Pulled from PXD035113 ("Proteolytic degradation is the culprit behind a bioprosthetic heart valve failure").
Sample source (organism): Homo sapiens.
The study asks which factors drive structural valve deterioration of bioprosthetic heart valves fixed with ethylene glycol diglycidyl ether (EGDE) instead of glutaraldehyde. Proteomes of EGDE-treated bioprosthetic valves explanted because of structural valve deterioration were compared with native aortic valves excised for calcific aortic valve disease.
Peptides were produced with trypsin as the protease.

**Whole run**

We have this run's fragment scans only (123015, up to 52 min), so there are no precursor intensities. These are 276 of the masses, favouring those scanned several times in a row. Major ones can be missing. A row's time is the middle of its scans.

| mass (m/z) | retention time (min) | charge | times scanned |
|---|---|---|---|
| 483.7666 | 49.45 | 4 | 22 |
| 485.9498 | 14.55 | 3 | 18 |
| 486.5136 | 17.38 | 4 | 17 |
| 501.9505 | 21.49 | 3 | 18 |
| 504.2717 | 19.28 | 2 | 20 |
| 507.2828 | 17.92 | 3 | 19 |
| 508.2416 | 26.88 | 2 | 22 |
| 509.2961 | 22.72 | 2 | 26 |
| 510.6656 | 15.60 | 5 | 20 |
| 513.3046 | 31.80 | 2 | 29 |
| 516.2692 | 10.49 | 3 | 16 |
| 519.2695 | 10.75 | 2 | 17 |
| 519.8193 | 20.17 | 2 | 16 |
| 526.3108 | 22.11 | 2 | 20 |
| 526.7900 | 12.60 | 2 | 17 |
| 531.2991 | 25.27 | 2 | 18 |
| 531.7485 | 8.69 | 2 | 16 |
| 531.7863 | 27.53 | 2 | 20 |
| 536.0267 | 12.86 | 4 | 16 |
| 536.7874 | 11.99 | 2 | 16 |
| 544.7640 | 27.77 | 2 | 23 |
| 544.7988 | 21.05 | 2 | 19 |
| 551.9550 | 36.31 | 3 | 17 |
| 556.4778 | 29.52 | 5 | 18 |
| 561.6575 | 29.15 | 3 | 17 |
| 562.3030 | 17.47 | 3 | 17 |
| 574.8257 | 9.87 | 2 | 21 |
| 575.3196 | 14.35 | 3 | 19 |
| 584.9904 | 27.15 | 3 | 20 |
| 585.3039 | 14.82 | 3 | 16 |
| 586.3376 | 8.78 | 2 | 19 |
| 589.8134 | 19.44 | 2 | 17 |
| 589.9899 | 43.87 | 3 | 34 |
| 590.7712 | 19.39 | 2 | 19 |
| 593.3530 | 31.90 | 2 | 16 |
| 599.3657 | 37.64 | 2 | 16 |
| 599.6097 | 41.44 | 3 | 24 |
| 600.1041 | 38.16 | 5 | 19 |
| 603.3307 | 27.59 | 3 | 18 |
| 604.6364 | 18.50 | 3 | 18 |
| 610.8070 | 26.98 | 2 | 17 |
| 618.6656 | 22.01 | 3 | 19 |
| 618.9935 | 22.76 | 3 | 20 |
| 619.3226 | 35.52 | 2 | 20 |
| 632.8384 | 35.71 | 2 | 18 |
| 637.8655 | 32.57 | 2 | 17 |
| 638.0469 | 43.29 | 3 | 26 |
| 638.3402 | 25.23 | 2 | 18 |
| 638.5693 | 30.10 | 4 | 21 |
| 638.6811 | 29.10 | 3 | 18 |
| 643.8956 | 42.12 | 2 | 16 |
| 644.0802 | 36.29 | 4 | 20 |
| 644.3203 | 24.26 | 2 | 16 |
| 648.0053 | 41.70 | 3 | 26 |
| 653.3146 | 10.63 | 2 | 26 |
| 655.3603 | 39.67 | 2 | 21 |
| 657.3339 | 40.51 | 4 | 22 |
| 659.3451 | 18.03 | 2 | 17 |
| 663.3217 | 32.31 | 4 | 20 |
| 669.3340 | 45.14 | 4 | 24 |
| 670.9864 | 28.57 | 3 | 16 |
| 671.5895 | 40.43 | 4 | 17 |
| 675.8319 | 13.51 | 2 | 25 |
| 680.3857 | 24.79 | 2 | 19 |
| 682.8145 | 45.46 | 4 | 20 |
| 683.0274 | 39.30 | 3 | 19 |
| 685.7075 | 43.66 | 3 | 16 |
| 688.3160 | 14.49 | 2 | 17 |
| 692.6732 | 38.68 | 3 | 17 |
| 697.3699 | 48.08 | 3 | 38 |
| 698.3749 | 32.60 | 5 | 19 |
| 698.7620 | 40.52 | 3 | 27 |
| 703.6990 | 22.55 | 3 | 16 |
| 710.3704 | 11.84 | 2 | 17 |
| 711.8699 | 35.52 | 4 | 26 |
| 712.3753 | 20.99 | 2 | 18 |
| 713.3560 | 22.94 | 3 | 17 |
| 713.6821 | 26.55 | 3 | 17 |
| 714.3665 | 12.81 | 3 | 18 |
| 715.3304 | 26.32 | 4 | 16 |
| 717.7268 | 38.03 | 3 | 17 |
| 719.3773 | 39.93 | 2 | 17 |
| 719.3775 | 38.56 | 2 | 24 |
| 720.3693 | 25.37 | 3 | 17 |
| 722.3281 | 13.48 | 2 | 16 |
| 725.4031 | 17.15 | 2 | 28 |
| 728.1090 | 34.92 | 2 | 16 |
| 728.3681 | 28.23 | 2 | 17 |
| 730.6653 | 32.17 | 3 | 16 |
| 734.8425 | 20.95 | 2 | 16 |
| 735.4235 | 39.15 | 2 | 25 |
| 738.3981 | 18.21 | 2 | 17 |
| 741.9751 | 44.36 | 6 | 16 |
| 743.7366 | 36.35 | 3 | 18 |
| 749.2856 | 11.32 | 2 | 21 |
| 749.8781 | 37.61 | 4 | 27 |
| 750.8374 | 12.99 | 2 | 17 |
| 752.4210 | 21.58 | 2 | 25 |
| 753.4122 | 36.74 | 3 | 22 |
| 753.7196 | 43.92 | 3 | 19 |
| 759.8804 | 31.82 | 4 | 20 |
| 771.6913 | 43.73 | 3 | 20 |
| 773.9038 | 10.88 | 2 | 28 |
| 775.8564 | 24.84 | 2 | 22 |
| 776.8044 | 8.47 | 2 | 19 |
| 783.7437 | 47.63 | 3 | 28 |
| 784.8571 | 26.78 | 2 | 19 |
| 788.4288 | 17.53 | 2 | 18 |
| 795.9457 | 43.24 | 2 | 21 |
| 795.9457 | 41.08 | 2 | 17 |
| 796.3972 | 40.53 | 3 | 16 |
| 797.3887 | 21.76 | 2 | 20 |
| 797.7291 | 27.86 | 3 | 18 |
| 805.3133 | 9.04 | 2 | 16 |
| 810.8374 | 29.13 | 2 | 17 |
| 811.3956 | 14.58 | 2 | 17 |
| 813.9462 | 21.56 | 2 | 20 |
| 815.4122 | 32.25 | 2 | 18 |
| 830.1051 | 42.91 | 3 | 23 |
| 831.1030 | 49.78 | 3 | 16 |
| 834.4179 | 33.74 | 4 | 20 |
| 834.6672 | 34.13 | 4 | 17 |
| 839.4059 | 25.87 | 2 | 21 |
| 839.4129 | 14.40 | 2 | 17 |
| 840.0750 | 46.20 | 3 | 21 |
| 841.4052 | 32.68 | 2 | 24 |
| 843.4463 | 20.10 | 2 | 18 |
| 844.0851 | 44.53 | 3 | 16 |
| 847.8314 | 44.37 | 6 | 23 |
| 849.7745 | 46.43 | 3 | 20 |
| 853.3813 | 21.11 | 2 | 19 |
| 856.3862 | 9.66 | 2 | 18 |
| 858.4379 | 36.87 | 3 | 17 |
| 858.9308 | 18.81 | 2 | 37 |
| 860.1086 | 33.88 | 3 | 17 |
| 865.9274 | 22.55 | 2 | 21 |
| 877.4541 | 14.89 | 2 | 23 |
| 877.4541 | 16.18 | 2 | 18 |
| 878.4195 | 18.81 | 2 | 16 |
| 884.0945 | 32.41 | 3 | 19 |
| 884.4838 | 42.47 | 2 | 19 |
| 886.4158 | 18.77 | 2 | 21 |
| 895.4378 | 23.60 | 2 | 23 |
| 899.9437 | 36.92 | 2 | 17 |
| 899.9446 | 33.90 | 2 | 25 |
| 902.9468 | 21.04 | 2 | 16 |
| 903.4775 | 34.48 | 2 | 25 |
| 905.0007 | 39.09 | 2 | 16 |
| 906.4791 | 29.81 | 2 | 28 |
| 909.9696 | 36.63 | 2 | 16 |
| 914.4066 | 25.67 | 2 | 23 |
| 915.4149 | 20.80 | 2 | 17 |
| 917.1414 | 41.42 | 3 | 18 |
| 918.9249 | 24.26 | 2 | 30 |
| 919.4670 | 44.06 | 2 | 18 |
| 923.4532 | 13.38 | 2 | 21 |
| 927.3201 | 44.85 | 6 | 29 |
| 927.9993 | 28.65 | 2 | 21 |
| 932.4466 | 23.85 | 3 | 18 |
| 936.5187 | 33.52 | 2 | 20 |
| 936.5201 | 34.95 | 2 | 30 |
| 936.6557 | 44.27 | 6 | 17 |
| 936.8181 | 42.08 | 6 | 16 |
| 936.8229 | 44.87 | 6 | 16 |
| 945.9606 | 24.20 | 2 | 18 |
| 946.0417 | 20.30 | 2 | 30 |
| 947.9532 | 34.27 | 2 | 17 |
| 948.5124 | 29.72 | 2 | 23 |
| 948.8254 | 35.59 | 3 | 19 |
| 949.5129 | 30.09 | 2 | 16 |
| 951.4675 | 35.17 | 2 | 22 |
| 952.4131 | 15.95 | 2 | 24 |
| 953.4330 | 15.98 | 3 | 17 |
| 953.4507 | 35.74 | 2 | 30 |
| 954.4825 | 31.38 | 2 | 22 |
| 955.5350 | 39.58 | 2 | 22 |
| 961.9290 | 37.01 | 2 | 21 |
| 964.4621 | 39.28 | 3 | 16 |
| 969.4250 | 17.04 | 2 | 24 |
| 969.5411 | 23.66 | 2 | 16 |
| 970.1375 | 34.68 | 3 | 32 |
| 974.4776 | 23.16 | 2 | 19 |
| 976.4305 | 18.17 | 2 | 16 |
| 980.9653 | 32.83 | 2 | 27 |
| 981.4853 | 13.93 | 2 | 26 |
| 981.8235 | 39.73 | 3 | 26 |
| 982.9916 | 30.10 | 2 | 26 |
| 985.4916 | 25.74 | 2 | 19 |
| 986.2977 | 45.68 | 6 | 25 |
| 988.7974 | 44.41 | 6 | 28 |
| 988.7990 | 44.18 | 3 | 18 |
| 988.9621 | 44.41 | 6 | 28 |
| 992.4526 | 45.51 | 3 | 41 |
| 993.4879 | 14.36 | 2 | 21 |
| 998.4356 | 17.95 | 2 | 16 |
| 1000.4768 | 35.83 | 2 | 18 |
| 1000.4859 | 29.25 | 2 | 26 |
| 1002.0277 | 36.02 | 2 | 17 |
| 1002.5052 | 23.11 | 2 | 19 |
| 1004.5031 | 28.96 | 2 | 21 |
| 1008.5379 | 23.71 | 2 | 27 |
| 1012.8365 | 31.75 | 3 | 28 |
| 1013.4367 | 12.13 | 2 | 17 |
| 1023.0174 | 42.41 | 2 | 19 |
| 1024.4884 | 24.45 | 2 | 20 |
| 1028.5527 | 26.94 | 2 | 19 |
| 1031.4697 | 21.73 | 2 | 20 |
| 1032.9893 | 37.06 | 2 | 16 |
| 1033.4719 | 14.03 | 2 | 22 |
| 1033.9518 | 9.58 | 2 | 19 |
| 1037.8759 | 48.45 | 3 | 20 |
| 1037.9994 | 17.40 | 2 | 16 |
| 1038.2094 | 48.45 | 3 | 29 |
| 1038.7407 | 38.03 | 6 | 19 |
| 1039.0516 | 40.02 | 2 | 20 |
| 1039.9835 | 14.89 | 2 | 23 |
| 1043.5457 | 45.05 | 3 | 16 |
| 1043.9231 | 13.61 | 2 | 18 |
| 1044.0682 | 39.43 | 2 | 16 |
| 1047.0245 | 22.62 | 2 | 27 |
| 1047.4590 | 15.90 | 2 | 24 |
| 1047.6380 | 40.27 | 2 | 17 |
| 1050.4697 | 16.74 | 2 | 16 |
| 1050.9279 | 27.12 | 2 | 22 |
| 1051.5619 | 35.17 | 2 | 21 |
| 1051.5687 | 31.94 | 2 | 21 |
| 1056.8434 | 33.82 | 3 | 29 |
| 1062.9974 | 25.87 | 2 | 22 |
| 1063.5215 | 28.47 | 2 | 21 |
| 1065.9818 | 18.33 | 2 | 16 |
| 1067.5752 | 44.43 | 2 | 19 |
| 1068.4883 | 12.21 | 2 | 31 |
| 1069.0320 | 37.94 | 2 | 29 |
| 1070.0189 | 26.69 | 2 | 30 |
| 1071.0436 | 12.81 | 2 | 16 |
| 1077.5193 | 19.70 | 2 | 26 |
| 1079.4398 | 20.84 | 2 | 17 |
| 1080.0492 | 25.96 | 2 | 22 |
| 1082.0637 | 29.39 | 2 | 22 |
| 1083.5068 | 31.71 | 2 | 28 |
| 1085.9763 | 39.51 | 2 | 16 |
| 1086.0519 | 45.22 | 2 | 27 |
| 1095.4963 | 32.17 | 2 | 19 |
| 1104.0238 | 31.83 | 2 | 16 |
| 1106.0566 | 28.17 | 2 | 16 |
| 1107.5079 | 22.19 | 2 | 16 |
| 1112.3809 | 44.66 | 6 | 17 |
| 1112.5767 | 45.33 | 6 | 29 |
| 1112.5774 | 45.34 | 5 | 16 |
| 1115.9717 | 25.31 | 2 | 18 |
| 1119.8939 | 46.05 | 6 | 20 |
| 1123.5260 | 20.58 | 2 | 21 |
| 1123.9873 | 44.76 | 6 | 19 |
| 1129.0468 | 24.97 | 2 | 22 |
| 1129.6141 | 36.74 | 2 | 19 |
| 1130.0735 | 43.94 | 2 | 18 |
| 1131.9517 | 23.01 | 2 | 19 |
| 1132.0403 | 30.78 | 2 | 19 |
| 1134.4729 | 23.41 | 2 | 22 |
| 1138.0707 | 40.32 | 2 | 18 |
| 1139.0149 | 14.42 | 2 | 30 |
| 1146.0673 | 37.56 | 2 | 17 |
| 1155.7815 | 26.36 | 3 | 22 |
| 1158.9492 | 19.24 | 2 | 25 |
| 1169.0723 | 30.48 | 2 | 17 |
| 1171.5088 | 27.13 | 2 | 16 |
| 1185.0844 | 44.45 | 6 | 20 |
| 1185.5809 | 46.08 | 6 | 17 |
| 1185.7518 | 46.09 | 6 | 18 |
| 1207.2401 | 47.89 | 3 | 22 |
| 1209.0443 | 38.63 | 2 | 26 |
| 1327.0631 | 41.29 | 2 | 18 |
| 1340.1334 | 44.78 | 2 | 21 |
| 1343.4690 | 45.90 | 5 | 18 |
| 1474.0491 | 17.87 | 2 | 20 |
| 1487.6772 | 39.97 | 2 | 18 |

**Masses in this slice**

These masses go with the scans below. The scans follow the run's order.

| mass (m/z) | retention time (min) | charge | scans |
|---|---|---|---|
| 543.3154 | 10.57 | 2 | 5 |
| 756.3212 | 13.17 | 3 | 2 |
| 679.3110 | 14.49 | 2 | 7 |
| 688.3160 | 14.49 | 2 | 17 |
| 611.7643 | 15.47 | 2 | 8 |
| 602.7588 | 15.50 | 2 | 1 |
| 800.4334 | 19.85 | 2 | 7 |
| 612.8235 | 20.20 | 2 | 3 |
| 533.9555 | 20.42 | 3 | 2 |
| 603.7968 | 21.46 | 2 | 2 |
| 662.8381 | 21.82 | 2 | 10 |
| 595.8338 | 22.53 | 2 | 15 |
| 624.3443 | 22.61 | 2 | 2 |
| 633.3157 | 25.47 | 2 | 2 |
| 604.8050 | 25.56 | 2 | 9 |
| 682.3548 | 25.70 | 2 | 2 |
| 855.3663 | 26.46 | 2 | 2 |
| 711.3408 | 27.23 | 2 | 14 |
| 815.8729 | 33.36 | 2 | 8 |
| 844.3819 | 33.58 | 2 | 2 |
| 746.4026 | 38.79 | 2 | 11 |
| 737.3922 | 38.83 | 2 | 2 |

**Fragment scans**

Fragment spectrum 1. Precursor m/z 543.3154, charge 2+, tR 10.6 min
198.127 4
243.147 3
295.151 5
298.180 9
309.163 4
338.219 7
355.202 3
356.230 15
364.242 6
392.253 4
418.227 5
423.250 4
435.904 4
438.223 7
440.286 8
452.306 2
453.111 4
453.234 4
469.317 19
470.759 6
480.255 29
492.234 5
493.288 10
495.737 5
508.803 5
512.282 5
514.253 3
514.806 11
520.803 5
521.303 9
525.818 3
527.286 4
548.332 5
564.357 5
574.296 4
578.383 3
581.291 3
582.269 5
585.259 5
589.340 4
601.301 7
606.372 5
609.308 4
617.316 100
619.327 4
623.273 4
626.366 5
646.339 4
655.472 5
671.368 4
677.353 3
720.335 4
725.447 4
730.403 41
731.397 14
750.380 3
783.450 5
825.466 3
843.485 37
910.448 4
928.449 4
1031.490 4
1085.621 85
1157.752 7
Ions assigned: b2 at 243.147; y5++ at 309.163; b3-H2O at 338.219; b3 at 356.230; b4 at 469.317; y4 at 480.255; y8++ at 514.806; a5 at 578.383; b5-NH3 at 589.340; b5 at 606.372; y5 at 617.316; y6 at 730.403; y7-H2O at 825.466; y7 at 843.485; prec at 1085.621
Call: GK[Carbamidomethyl]IIHFGTR
Match probability: 0.65
Competing matches: none in contention

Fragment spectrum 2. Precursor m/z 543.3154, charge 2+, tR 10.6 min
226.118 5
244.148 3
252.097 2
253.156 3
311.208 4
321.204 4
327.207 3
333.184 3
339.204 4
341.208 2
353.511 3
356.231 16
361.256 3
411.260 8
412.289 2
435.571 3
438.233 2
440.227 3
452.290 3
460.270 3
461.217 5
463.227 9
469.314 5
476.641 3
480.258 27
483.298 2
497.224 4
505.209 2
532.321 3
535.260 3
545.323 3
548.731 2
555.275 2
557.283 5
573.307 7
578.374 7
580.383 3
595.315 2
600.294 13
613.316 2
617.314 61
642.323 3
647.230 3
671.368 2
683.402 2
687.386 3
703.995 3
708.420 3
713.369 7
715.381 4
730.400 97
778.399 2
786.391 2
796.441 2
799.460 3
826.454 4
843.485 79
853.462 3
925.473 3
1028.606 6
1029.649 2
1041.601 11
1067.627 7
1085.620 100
Ions assigned: b2-NH3 at 226.118; y3 at 333.184; b3-NH3 at 339.204; b3 at 356.231; b4-NH3 at 452.290; y4-NH3 at 463.227; b4 at 469.314; y4 at 480.258; y5-NH3 at 600.294; y5 at 617.314; y6-NH3 at 713.369; y6 at 730.400; y7-NH3 at 826.454; y7 at 843.485; y8 at 1028.606; prec at 1085.620
Call: GK[Carbamidomethyl]IIHFGTR
Match probability: 0.65
Competing matches: [Carbamidomethyl]-GKIIHFGTR (0.25)
Too few site-determining ions to place the modification firmly.

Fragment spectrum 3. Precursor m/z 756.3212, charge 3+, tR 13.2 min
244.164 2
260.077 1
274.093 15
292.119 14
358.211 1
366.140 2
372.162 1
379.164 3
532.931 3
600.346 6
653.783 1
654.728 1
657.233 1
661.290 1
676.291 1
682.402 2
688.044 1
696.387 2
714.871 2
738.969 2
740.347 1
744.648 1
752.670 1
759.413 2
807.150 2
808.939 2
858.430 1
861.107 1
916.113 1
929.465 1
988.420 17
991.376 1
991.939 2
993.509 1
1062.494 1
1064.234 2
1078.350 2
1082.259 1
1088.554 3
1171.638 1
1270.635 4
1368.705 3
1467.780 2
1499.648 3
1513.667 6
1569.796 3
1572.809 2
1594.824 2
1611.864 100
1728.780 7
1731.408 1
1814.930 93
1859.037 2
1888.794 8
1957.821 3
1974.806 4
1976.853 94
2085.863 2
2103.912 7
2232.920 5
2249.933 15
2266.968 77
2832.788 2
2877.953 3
Ions assigned: y3-NH3 at 358.211; b3 at 379.164; y5 at 600.346; y16++ at 988.420; b8 at 1078.350; y9 at 1088.554; y14 at 1728.780; y15 at 1888.794; y16-H2O at 1957.821; b16-NH3 at 1974.806; y17-H2O at 2085.863; y17 at 2103.912; prec at 2266.968
Call: YQSC[Carbamidomethyl]C[Carbamidomethyl]TDYTAEC[Carbamidomethyl]KPQVTR
Match probability: 0.90
Competing matches: none in contention

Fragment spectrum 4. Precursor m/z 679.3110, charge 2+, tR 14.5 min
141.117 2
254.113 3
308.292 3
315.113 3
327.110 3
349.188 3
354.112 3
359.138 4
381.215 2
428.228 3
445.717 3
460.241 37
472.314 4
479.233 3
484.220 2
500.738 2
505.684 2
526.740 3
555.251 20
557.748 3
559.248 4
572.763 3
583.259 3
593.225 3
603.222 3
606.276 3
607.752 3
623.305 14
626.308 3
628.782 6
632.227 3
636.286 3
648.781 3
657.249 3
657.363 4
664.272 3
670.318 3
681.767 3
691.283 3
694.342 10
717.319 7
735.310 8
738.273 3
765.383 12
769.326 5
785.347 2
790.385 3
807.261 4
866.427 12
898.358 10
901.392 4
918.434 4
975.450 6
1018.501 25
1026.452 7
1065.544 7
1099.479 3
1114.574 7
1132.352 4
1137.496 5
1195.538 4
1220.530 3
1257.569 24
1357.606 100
Ions assigned: y4 at 460.241; y10++ at 555.251; y5-NH3 at 606.276; y5 at 623.305; y11++ at 628.782; a6 at 636.286; b6 at 664.272; y6 at 694.342; b7 at 735.310; y7 at 765.383; y8 at 866.427; y9 at 1026.452; prec at 1357.606
Call: TFT[Dehydrated]C[Carbamidomethyl]TAAYPESK
Match probability: 0.85
Competing matches: none in contention

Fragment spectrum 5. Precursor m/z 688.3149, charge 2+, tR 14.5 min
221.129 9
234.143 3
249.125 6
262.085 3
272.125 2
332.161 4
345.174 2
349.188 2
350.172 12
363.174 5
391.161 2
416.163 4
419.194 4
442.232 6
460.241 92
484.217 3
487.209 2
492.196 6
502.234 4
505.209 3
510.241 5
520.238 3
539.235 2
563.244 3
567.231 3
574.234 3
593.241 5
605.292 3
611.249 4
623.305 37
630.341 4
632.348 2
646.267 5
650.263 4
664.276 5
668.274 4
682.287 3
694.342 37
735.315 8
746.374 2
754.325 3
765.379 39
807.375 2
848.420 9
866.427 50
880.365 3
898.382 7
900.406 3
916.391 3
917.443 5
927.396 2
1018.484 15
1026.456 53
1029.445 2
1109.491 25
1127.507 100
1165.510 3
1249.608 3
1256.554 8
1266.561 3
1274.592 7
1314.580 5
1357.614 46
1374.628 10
Against scan 4, the neutral mass is about 18.01 Da heavier. Recurring here: scan 4's y4, y5, y6, y7, y8 and y9. Moved by the same mass: that scan's b6 to 682.287.
Ions assigned: a2 at 221.129; y2 at 234.143; b2 at 249.125; int(TC[Carbamidomethyl]) at 262.085; b3-H2O at 332.161; y3-H2O at 345.174; b3 at 350.172; y4-H2O at 442.232; y4 at 460.241; b4-H2O at 492.196; b5-H2O at 593.241; y5-H2O at 605.292; b5 at 611.249; y5 at 623.305; b6-H2O at 664.276; b6 at 682.287; y6 at 694.342; b7-H2O at 735.315; y7 at 765.379; y8-H2O at 848.420; y8 at 866.427; b8-H2O at 898.382; b8 at 916.391; y9 at 1026.456; y10-H2O at 1109.491; y10 at 1127.507; y11-H2O at 1256.554
Call: TFTC[Carbamidomethyl]TAAYPESK
Match probability: 0.99
Competing matches: none in contention

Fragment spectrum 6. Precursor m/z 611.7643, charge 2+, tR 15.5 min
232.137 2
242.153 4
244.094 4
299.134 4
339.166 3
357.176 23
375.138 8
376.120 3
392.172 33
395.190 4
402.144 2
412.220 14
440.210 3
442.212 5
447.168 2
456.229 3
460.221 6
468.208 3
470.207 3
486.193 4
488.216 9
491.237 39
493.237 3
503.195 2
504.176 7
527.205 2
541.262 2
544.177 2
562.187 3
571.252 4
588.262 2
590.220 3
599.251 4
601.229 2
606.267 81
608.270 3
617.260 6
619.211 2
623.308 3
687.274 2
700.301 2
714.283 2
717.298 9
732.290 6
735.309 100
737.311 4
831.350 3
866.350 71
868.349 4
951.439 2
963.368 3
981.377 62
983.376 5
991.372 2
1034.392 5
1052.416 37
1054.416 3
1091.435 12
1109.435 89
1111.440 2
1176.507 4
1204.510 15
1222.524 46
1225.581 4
Ions assigned: y2 at 232.137; b3 at 242.153; int(GAD) at 244.094; b4-H2O at 339.166; b4 at 357.176; y3-NH3 at 375.138; int(DME) at 376.120; y3 at 392.172; a5 at 460.221; b5-H2O at 470.207; b5 at 488.216; y4 at 491.237; int(EDVC[Carbamidomethyl]) at 504.176; y5-H2O at 588.262; b6-H2O at 599.251; y5 at 606.267; b6 at 617.260; b7-H2O at 714.283; y6-H2O at 717.298; b7 at 732.290; y6 at 735.309; b8 at 831.350; y7 at 866.350; y8-H2O at 963.368; y8 at 981.377; b9 at 991.372; y9-H2O at 1034.392; y9 at 1052.416; y10-H2O at 1091.435; y10 at 1109.435; prec at 1222.524
Call: LGADMEDVC[Carbamidomethyl]GR
Match probability: 0.99
Competing matches: none in contention

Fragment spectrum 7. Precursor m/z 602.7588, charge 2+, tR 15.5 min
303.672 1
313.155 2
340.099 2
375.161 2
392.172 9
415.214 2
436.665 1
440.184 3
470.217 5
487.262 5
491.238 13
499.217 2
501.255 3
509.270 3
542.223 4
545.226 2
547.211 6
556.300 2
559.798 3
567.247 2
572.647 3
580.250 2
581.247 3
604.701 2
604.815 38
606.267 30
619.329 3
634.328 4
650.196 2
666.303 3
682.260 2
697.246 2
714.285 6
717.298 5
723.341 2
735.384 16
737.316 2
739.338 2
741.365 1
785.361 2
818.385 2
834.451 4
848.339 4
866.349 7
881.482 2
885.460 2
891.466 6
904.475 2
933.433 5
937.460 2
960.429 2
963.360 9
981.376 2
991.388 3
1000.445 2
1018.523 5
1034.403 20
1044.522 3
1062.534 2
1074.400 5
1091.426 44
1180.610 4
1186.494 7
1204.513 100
Ions assigned: nothing assigned
Call: not identified

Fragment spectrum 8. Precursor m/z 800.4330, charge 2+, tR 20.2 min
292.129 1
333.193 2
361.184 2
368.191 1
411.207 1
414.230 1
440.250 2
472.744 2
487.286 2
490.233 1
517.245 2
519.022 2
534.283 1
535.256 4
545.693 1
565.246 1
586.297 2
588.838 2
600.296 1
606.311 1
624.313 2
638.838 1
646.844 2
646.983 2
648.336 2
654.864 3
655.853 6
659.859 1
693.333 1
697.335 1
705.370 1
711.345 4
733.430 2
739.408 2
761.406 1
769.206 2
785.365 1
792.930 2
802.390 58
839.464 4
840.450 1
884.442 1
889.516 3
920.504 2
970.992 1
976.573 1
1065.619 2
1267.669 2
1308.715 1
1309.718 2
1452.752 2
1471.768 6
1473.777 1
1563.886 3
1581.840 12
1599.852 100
Ions assigned: y2 at 333.193; b4-H2O at 517.245; b4 at 535.256; y4 at 624.313; b5 at 648.336; y10++ at 654.864; y5-H2O at 693.333; y5 at 711.345; a6 at 733.430; b6 at 761.406; b7 at 889.516; y8 at 1065.619; b10 at 1267.669; y10 at 1308.715; y11 at 1471.768; prec at 1599.852
Call: KYNELLKSYQWK
Match probability: 0.90
Competing matches: none in contention

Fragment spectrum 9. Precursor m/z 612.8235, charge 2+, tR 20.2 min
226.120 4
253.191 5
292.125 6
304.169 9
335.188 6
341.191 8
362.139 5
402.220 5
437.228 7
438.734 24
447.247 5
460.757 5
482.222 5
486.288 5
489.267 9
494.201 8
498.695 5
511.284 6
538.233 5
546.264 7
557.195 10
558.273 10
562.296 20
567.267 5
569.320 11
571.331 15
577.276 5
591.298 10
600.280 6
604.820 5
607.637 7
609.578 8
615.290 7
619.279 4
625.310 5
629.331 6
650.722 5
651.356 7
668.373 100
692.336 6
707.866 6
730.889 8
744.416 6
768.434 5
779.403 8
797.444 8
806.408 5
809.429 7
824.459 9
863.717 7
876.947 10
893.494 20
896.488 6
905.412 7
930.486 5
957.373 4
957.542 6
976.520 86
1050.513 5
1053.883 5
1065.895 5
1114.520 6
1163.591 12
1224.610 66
Ions assigned: int(PQ) at 226.120; a3 at 304.169; y8-NH3++ at 438.734; y8++ at 447.247; y10++ at 562.296; y5 at 571.331; y6-NH3 at 651.356; y6 at 668.373; y7-NH3 at 779.403; y8 at 893.494; y9 at 976.520; b10 at 1050.513
Call: TFT[Dehydrated]PQPPGLER
Match probability: 0.90
Competing matches: none in contention

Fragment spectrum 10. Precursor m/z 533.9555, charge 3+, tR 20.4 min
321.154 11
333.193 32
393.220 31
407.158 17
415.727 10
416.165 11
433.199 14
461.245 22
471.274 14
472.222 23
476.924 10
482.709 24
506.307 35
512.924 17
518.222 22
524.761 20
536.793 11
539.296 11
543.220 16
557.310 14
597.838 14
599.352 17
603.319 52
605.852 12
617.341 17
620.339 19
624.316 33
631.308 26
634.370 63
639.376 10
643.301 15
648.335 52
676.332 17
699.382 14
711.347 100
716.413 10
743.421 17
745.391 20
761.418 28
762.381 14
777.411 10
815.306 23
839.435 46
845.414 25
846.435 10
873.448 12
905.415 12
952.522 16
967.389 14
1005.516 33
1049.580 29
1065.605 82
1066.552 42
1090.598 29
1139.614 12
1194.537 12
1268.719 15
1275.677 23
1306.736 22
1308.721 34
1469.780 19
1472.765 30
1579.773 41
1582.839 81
The same neutral mass as scan 8, at another charge and at about the same time. The peaks in common include scan 8's b5, b6, y2, y4, y5 and y8.
Ions assigned: y2 at 333.193; int(YNE) at 407.158; y3 at 461.245; b4-NH3 at 518.222; y9++ at 597.838; a5 at 620.339; y4 at 624.316; b5-NH3 at 631.308; b5 at 648.335; y5 at 711.347; b6-H2O at 743.421; b6 at 761.418; y6 at 839.435; y7 at 952.522; y8 at 1065.605; b9 at 1139.614
Call: KYNELLKSYQWK
Match probability: 0.99
Competing matches: none in contention

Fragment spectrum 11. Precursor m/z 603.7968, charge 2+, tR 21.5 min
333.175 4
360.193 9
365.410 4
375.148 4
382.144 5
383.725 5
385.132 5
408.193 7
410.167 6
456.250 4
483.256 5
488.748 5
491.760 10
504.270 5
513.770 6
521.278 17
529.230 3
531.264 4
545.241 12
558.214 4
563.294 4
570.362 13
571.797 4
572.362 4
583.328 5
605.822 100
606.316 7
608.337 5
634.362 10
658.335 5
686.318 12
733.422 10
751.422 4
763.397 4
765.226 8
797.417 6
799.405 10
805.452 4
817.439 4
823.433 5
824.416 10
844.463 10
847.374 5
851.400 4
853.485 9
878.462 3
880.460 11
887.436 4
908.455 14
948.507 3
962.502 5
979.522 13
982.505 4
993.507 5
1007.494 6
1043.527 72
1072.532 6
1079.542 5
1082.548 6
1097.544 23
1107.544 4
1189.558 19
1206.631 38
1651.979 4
Ions assigned: int(T[Dehydrated]YL) at 360.193; y3 at 408.193; b3 at 410.167; y4 at 521.278; y5-CH4SO at 570.362; prec-CH4SO++ at 571.797; y5 at 634.362; b5 at 686.318; y6-CH4SO at 733.422; y6 at 797.417; b6 at 799.405; y7 at 880.460; y8-CH4SO at 979.522; y8 at 1043.527
Call: YYT[Dehydrated]YLIM[Oxidation]NK
Match probability: 0.90
Competing matches: none in contention

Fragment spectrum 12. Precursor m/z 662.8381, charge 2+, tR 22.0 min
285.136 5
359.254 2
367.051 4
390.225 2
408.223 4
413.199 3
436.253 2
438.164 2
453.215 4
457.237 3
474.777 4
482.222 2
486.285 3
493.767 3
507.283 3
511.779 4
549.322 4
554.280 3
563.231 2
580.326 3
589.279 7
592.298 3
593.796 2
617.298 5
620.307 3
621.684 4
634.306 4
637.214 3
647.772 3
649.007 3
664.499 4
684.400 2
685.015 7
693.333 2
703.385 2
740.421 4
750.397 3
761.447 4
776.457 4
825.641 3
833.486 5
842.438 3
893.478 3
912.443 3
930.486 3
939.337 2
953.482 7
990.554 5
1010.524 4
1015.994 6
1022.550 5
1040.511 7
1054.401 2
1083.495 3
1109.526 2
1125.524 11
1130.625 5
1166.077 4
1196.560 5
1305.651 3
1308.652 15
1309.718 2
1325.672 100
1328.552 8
Ions assigned: b7 at 693.333; y6 at 703.385; y8 at 953.482; y9 at 1010.524; y10 at 1125.524; y11 at 1196.560
Call: KADGSYAAWLSR
Match probability: 0.90
Competing matches: none in contention

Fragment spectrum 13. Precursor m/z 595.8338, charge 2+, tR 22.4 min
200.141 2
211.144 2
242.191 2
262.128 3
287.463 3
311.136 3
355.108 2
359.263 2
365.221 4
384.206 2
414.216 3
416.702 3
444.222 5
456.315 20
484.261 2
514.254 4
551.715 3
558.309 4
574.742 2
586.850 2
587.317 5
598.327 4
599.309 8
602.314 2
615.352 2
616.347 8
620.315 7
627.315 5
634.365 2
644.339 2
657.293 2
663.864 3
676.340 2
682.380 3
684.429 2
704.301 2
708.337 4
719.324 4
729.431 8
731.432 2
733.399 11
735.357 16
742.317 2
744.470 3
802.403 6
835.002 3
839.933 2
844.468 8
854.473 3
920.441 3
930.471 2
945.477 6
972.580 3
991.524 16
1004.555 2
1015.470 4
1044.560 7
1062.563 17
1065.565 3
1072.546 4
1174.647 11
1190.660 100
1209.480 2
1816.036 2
Ions assigned: b2 at 200.141; y3 at 359.263; y6++ at 365.221; y7-NH3++ at 414.216; b7++ at 416.702; b4-H2O at 444.222; y4 at 456.315; int(IC[Carbamidomethyl]PL) at 484.261; prec-NH3++ at 587.317; y5 at 616.347; y6 at 729.431; b6 at 735.357; y7 at 844.468; b8 at 945.477; y8 at 991.524; b9 at 1044.560; y9 at 1062.563; prec at 1190.660
Call: KAFDIC[Carbamidomethyl]PLVK
Match probability: 0.99
Competing matches: none in contention

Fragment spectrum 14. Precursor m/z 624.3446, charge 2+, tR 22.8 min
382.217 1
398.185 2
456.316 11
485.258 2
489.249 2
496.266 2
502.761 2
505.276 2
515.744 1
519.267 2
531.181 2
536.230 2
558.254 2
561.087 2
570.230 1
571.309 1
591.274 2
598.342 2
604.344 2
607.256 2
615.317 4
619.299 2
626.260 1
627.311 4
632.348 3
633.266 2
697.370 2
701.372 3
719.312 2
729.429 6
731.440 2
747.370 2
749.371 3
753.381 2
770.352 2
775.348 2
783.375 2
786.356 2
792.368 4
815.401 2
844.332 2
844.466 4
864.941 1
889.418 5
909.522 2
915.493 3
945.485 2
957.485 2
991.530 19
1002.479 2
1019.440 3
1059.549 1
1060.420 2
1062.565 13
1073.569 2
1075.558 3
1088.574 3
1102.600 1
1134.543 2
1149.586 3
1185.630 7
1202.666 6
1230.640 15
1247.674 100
Compared with scan 13, the neutral mass is about 57.02 Da heavier. Recurring here: that scan's y4, y6, y7, y8 and y9. Moved by the same mass: scan 13's b6 to 792.368.
Ions assigned: y4 at 456.316; y8++ at 496.266; a5 at 604.344; b5-NH3 at 615.317; b5 at 632.348; y6 at 729.429; b6-NH3 at 775.348; b6 at 792.368; y7 at 844.466; b7 at 889.418; y8 at 991.530; y9 at 1062.565; prec at 1247.674
Call: [Carbamidomethyl]-KAFDIC[Carbamidomethyl]PLVK
Match probability: 0.50
Competing matches: K[Carbamidomethyl]AFDIC[Carbamidomethyl]PLVK (0.40)
Too few site-determining ions to place the modification firmly.

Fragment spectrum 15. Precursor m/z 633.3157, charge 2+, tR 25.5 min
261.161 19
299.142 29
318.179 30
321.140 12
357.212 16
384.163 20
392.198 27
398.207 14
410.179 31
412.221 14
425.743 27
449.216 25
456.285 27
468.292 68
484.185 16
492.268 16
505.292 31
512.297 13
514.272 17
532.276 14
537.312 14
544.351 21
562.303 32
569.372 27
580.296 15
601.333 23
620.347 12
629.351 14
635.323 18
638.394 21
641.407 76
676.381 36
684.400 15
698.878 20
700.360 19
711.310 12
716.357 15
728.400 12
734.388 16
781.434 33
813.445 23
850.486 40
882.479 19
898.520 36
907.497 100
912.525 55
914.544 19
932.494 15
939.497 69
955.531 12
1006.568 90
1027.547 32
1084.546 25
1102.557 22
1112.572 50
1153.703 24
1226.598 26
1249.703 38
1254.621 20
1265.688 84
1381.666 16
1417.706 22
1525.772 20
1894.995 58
Ions assigned: a2 at 299.142; b3-H2O at 410.179; y3 at 449.216; y4 at 562.303; y7 at 939.497; y8-H2O at 1084.546; y8 at 1102.557
Call: YYTYLIM[Carbamidomethyl]NK
Match probability: 0.30
Competing matches: YYTYLIMNK[Carbamidomethyl] (0.10)
Too few site-determining ions to place the modification firmly.

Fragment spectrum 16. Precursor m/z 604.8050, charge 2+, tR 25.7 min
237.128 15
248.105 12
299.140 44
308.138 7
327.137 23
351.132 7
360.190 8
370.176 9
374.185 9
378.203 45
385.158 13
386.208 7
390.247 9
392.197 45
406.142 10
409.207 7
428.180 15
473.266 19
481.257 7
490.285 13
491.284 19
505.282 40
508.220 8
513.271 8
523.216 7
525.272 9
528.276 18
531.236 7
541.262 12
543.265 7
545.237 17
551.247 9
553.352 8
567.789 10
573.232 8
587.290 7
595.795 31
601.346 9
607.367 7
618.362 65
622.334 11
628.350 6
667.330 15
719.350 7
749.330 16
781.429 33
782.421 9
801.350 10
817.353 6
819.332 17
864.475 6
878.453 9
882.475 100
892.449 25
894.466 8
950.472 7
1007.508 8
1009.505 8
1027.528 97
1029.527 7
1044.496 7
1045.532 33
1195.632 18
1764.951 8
Ions assigned: a2 at 299.140; b2 at 327.137; int(TYL-H2O) at 360.190; y3-H2O at 374.185; int(TYL) at 378.203; y3 at 392.197; b3 at 428.180; int(TYLI) at 491.284; y4 at 505.282; int(YTYL) at 541.262; b4-H2O at 573.232; prec-H2O++ at 595.795; y5-NH3 at 601.346; y5 at 618.362; y6 at 781.429; y7-H2O at 864.475; y7 at 882.475; y8-H2O at 1027.528; b8-H2O at 1044.496; y8 at 1045.532
Call: YYTYLIMNK
Match probability: 0.99
Competing matches: none in contention

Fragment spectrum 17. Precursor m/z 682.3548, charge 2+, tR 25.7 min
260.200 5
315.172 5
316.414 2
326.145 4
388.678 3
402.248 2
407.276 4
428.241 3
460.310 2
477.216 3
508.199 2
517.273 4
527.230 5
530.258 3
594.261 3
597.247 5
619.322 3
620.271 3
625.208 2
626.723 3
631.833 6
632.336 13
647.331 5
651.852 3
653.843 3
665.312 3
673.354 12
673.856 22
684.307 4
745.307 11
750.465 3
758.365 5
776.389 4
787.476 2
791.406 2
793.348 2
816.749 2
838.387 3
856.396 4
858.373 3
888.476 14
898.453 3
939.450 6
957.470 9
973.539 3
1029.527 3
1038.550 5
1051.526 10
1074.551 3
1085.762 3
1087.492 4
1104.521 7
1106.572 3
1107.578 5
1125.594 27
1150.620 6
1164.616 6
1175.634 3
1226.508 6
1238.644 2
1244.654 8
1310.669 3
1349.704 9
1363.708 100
Ions assigned: y2 at 260.200; b3 at 326.145; b5 at 527.230; y11++ at 631.833; prec-H2O++ at 673.354; b7 at 745.307; y6 at 750.465; b8 at 858.373; b9-H2O at 939.450; y9 at 1038.550; b10-NH3 at 1087.492; b10 at 1104.521; y10-H2O at 1107.578; y10 at 1125.594; y11-H2O at 1244.654; prec at 1363.708
Call: THSSNSMLVFLK
Match probability: 0.99
Competing matches: none in contention

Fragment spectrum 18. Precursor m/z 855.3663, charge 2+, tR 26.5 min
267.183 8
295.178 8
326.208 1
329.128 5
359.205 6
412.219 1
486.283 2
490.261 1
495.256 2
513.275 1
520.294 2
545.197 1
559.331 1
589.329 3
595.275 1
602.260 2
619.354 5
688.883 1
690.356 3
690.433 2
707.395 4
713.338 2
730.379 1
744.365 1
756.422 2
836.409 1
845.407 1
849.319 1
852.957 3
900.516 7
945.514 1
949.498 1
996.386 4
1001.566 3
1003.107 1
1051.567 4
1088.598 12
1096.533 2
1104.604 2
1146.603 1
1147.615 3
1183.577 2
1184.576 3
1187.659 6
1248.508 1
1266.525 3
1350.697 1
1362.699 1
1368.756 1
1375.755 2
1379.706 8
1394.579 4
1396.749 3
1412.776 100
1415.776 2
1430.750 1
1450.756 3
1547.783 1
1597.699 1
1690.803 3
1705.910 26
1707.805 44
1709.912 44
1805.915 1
Ions assigned: y5 at 602.260; y7 at 849.319; y8 at 996.386; y11-H2O at 1248.508; y11 at 1266.525
Call: WQEGNVFSC[Carbamidomethyl]SVMHE
Match probability: 0.50
Competing matches: none in contention

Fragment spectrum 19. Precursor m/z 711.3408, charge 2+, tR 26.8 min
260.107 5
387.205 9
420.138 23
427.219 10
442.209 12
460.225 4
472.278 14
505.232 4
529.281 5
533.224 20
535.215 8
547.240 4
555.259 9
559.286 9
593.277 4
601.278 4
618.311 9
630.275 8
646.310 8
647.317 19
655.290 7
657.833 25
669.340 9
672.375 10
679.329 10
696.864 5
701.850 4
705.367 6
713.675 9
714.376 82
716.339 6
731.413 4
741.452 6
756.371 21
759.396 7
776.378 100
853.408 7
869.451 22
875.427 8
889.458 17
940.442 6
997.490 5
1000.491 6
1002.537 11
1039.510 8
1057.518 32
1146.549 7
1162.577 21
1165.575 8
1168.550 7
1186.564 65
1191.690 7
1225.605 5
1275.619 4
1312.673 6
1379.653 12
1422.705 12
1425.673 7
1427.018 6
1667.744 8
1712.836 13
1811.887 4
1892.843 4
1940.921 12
Ions assigned: b2 at 260.107; int(C[Carbamidomethyl]LL) at 387.205; b3 at 420.138; b4 at 533.224; a5 at 618.311; int(PPQC[Carbamidomethyl]F) at 630.275; b5 at 646.310; y5 at 679.329; y6 at 776.378; y7 at 889.458; y8 at 1002.537; y9 at 1162.577
Call: C[Carbamidomethyl]VC[Carbamidomethyl]LLPPQC[Carbamidomethyl]FK
Match probability: 0.99
Competing matches: none in contention

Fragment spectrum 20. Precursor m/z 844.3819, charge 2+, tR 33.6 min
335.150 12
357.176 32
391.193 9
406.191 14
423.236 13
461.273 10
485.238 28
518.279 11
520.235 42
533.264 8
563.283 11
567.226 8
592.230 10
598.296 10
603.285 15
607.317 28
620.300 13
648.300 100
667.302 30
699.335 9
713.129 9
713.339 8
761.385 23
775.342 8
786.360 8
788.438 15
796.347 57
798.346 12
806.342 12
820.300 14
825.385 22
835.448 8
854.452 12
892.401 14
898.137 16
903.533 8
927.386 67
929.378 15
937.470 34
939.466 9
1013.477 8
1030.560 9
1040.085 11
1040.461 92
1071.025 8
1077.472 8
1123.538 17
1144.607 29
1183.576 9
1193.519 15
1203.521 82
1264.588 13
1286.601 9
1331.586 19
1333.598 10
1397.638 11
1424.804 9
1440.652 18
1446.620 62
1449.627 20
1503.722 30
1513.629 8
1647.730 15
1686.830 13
Ions assigned: y2 at 335.150; b3 at 357.176; y3 at 406.191; b4 at 485.238; y4 at 520.235; b5 at 648.300; y5 at 667.302; b6 at 761.385; y6 at 796.347; y7 at 927.386; y8 at 1040.461; y9 at 1203.521; b10-H2O at 1264.588; y10 at 1331.586; y11 at 1446.620; b12 at 1513.629
Call: [Carbamidomethyl]-ALDQYLMEFNAC[Carbamidomethyl]R
Match probability: 0.75
Competing matches: none in contention

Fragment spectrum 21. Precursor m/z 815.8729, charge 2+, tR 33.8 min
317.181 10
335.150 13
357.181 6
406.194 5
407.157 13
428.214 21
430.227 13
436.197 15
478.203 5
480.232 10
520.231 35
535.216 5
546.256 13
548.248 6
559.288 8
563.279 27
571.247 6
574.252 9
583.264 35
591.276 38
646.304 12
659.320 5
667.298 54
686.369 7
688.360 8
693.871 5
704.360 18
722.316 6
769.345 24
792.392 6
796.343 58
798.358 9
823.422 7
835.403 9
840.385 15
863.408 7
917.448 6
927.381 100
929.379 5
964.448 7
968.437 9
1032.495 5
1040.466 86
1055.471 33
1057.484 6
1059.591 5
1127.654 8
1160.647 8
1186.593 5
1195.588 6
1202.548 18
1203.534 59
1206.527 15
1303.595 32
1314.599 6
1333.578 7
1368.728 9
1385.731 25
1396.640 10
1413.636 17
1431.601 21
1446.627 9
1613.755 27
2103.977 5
Ions assigned: y2 at 335.150; int(DQY) at 407.157; b4 at 428.214; y4 at 520.231; a5 at 563.279; b5-NH3 at 574.252; b5 at 591.276; y5 at 667.298; b6 at 704.360; y6 at 796.343; b7 at 835.403; y7 at 927.381; b8 at 964.448; y8 at 1040.466; y9 at 1203.534; y11 at 1446.627
Call: ALDQYLMEFNAC[Carbamidomethyl]R
Match probability: 0.99
Competing matches: none in contention

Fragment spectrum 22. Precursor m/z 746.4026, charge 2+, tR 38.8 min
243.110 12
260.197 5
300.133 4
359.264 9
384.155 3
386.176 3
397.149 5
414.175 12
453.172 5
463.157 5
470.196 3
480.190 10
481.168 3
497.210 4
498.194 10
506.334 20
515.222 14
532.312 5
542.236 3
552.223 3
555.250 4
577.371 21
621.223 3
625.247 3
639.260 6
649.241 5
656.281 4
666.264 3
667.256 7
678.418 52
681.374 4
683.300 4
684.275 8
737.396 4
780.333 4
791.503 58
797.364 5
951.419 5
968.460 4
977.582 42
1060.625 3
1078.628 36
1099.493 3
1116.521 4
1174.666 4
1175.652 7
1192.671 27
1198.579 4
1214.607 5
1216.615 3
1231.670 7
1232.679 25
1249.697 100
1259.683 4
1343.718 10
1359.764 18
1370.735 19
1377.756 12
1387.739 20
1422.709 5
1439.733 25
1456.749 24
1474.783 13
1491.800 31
Ions assigned: b2 at 243.110; y2 at 260.197; b3 at 300.133; y3 at 359.264; a4 at 386.176; b4-NH3 at 397.149; b4 at 414.175; b5-H2O at 497.210; b5-NH3 at 498.194; y4 at 506.334; b5 at 515.222; y5 at 577.371; y6 at 678.418; b6-NH3 at 684.275; prec-H2O++ at 737.396; y7 at 791.503; b7-NH3 at 797.364; b9-H2O at 968.460; y8 at 977.582; y9-H2O at 1060.625; y9 at 1078.628; b10-NH3 at 1116.521; y10-H2O at 1174.666; y10-NH3 at 1175.652; y10 at 1192.671; b11-H2O at 1214.607; y11-H2O at 1231.670; y11-NH3 at 1232.679; y11 at 1249.697; y12 at 1377.756; prec at 1491.800
Call: NQGNTWLTAFVLK
Match probability: 0.99
Competing matches: none in contention

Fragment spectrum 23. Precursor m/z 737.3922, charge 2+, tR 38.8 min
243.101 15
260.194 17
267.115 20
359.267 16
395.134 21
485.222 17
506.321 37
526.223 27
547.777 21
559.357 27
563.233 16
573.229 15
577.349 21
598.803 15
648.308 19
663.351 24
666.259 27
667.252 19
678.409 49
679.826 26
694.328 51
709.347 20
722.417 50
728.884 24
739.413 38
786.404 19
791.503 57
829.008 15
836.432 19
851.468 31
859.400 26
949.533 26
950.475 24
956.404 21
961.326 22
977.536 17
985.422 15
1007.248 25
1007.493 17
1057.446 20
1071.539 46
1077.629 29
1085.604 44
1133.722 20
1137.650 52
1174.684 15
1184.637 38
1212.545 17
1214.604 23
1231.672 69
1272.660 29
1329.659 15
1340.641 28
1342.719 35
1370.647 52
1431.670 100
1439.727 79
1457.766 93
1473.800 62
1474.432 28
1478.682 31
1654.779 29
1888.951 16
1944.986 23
Against scan 22, the neutral mass is about 18.02 Da lighter. Recurring here: scan 22's y2, y3, y6 and y7. Moved by the same mass: scan 22's y11 to 1231.672.
Ions assigned: y2 at 260.194; y3 at 359.267; b6-NH3 at 666.259; y6 at 678.409; prec-NH3++ at 728.884; y7 at 791.503; y10 at 1174.684; b11 at 1214.604; y11 at 1231.672; y12-NH3 at 1342.719
Call: NQGNT[Dehydrated]WLTAFVLK
Match probability: 0.85
Competing matches: none in contention

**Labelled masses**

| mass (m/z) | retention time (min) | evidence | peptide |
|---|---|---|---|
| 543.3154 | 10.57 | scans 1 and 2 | GK[Carbamidomethyl]IIHFGTR (uncertain) |
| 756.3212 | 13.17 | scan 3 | YQSC[Carbamidomethyl]C[Carbamidomethyl]TDYTAEC[Carbamidomethyl]KPQVTR |
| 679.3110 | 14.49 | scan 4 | TFT[Dehydrated]C[Carbamidomethyl]TAAYPESK |
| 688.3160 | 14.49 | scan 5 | TFTC[Carbamidomethyl]TAAYPESK |
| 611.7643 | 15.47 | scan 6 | LGADMEDVC[Carbamidomethyl]GR |
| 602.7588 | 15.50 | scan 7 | unassigned |
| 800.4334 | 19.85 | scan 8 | KYNELLKSYQWK |
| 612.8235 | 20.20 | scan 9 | TFT[Dehydrated]PQPPGLER |
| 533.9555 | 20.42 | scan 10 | KYNELLKSYQWK |
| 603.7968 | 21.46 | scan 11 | YYT[Dehydrated]YLIM[Oxidation]NK |
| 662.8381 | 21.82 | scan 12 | KADGSYAAWLSR |
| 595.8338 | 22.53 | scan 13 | KAFDIC[Carbamidomethyl]PLVK |
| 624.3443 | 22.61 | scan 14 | [Carbamidomethyl]-KAFDIC[Carbamidomethyl]PLVK (site uncertain) |
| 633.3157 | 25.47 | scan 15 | YYTYLIM[Carbamidomethyl]NK (only a guess) |
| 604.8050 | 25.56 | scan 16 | YYTYLIMNK |
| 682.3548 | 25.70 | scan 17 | THSSNSMLVFLK |
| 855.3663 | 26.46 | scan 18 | WQEGNVFSC[Carbamidomethyl]SVMHE (only a guess) |
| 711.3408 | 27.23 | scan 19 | C[Carbamidomethyl]VC[Carbamidomethyl]LLPPQC[Carbamidomethyl]FK |
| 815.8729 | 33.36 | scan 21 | ALDQYLMEFNAC[Carbamidomethyl]R |
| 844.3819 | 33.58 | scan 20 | [Carbamidomethyl]-ALDQYLMEFNAC[Carbamidomethyl]R (uncertain) |
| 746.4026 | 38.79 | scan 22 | NQGNTWLTAFVLK |
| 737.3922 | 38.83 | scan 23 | NQGNT[Dehydrated]WLTAFVLK |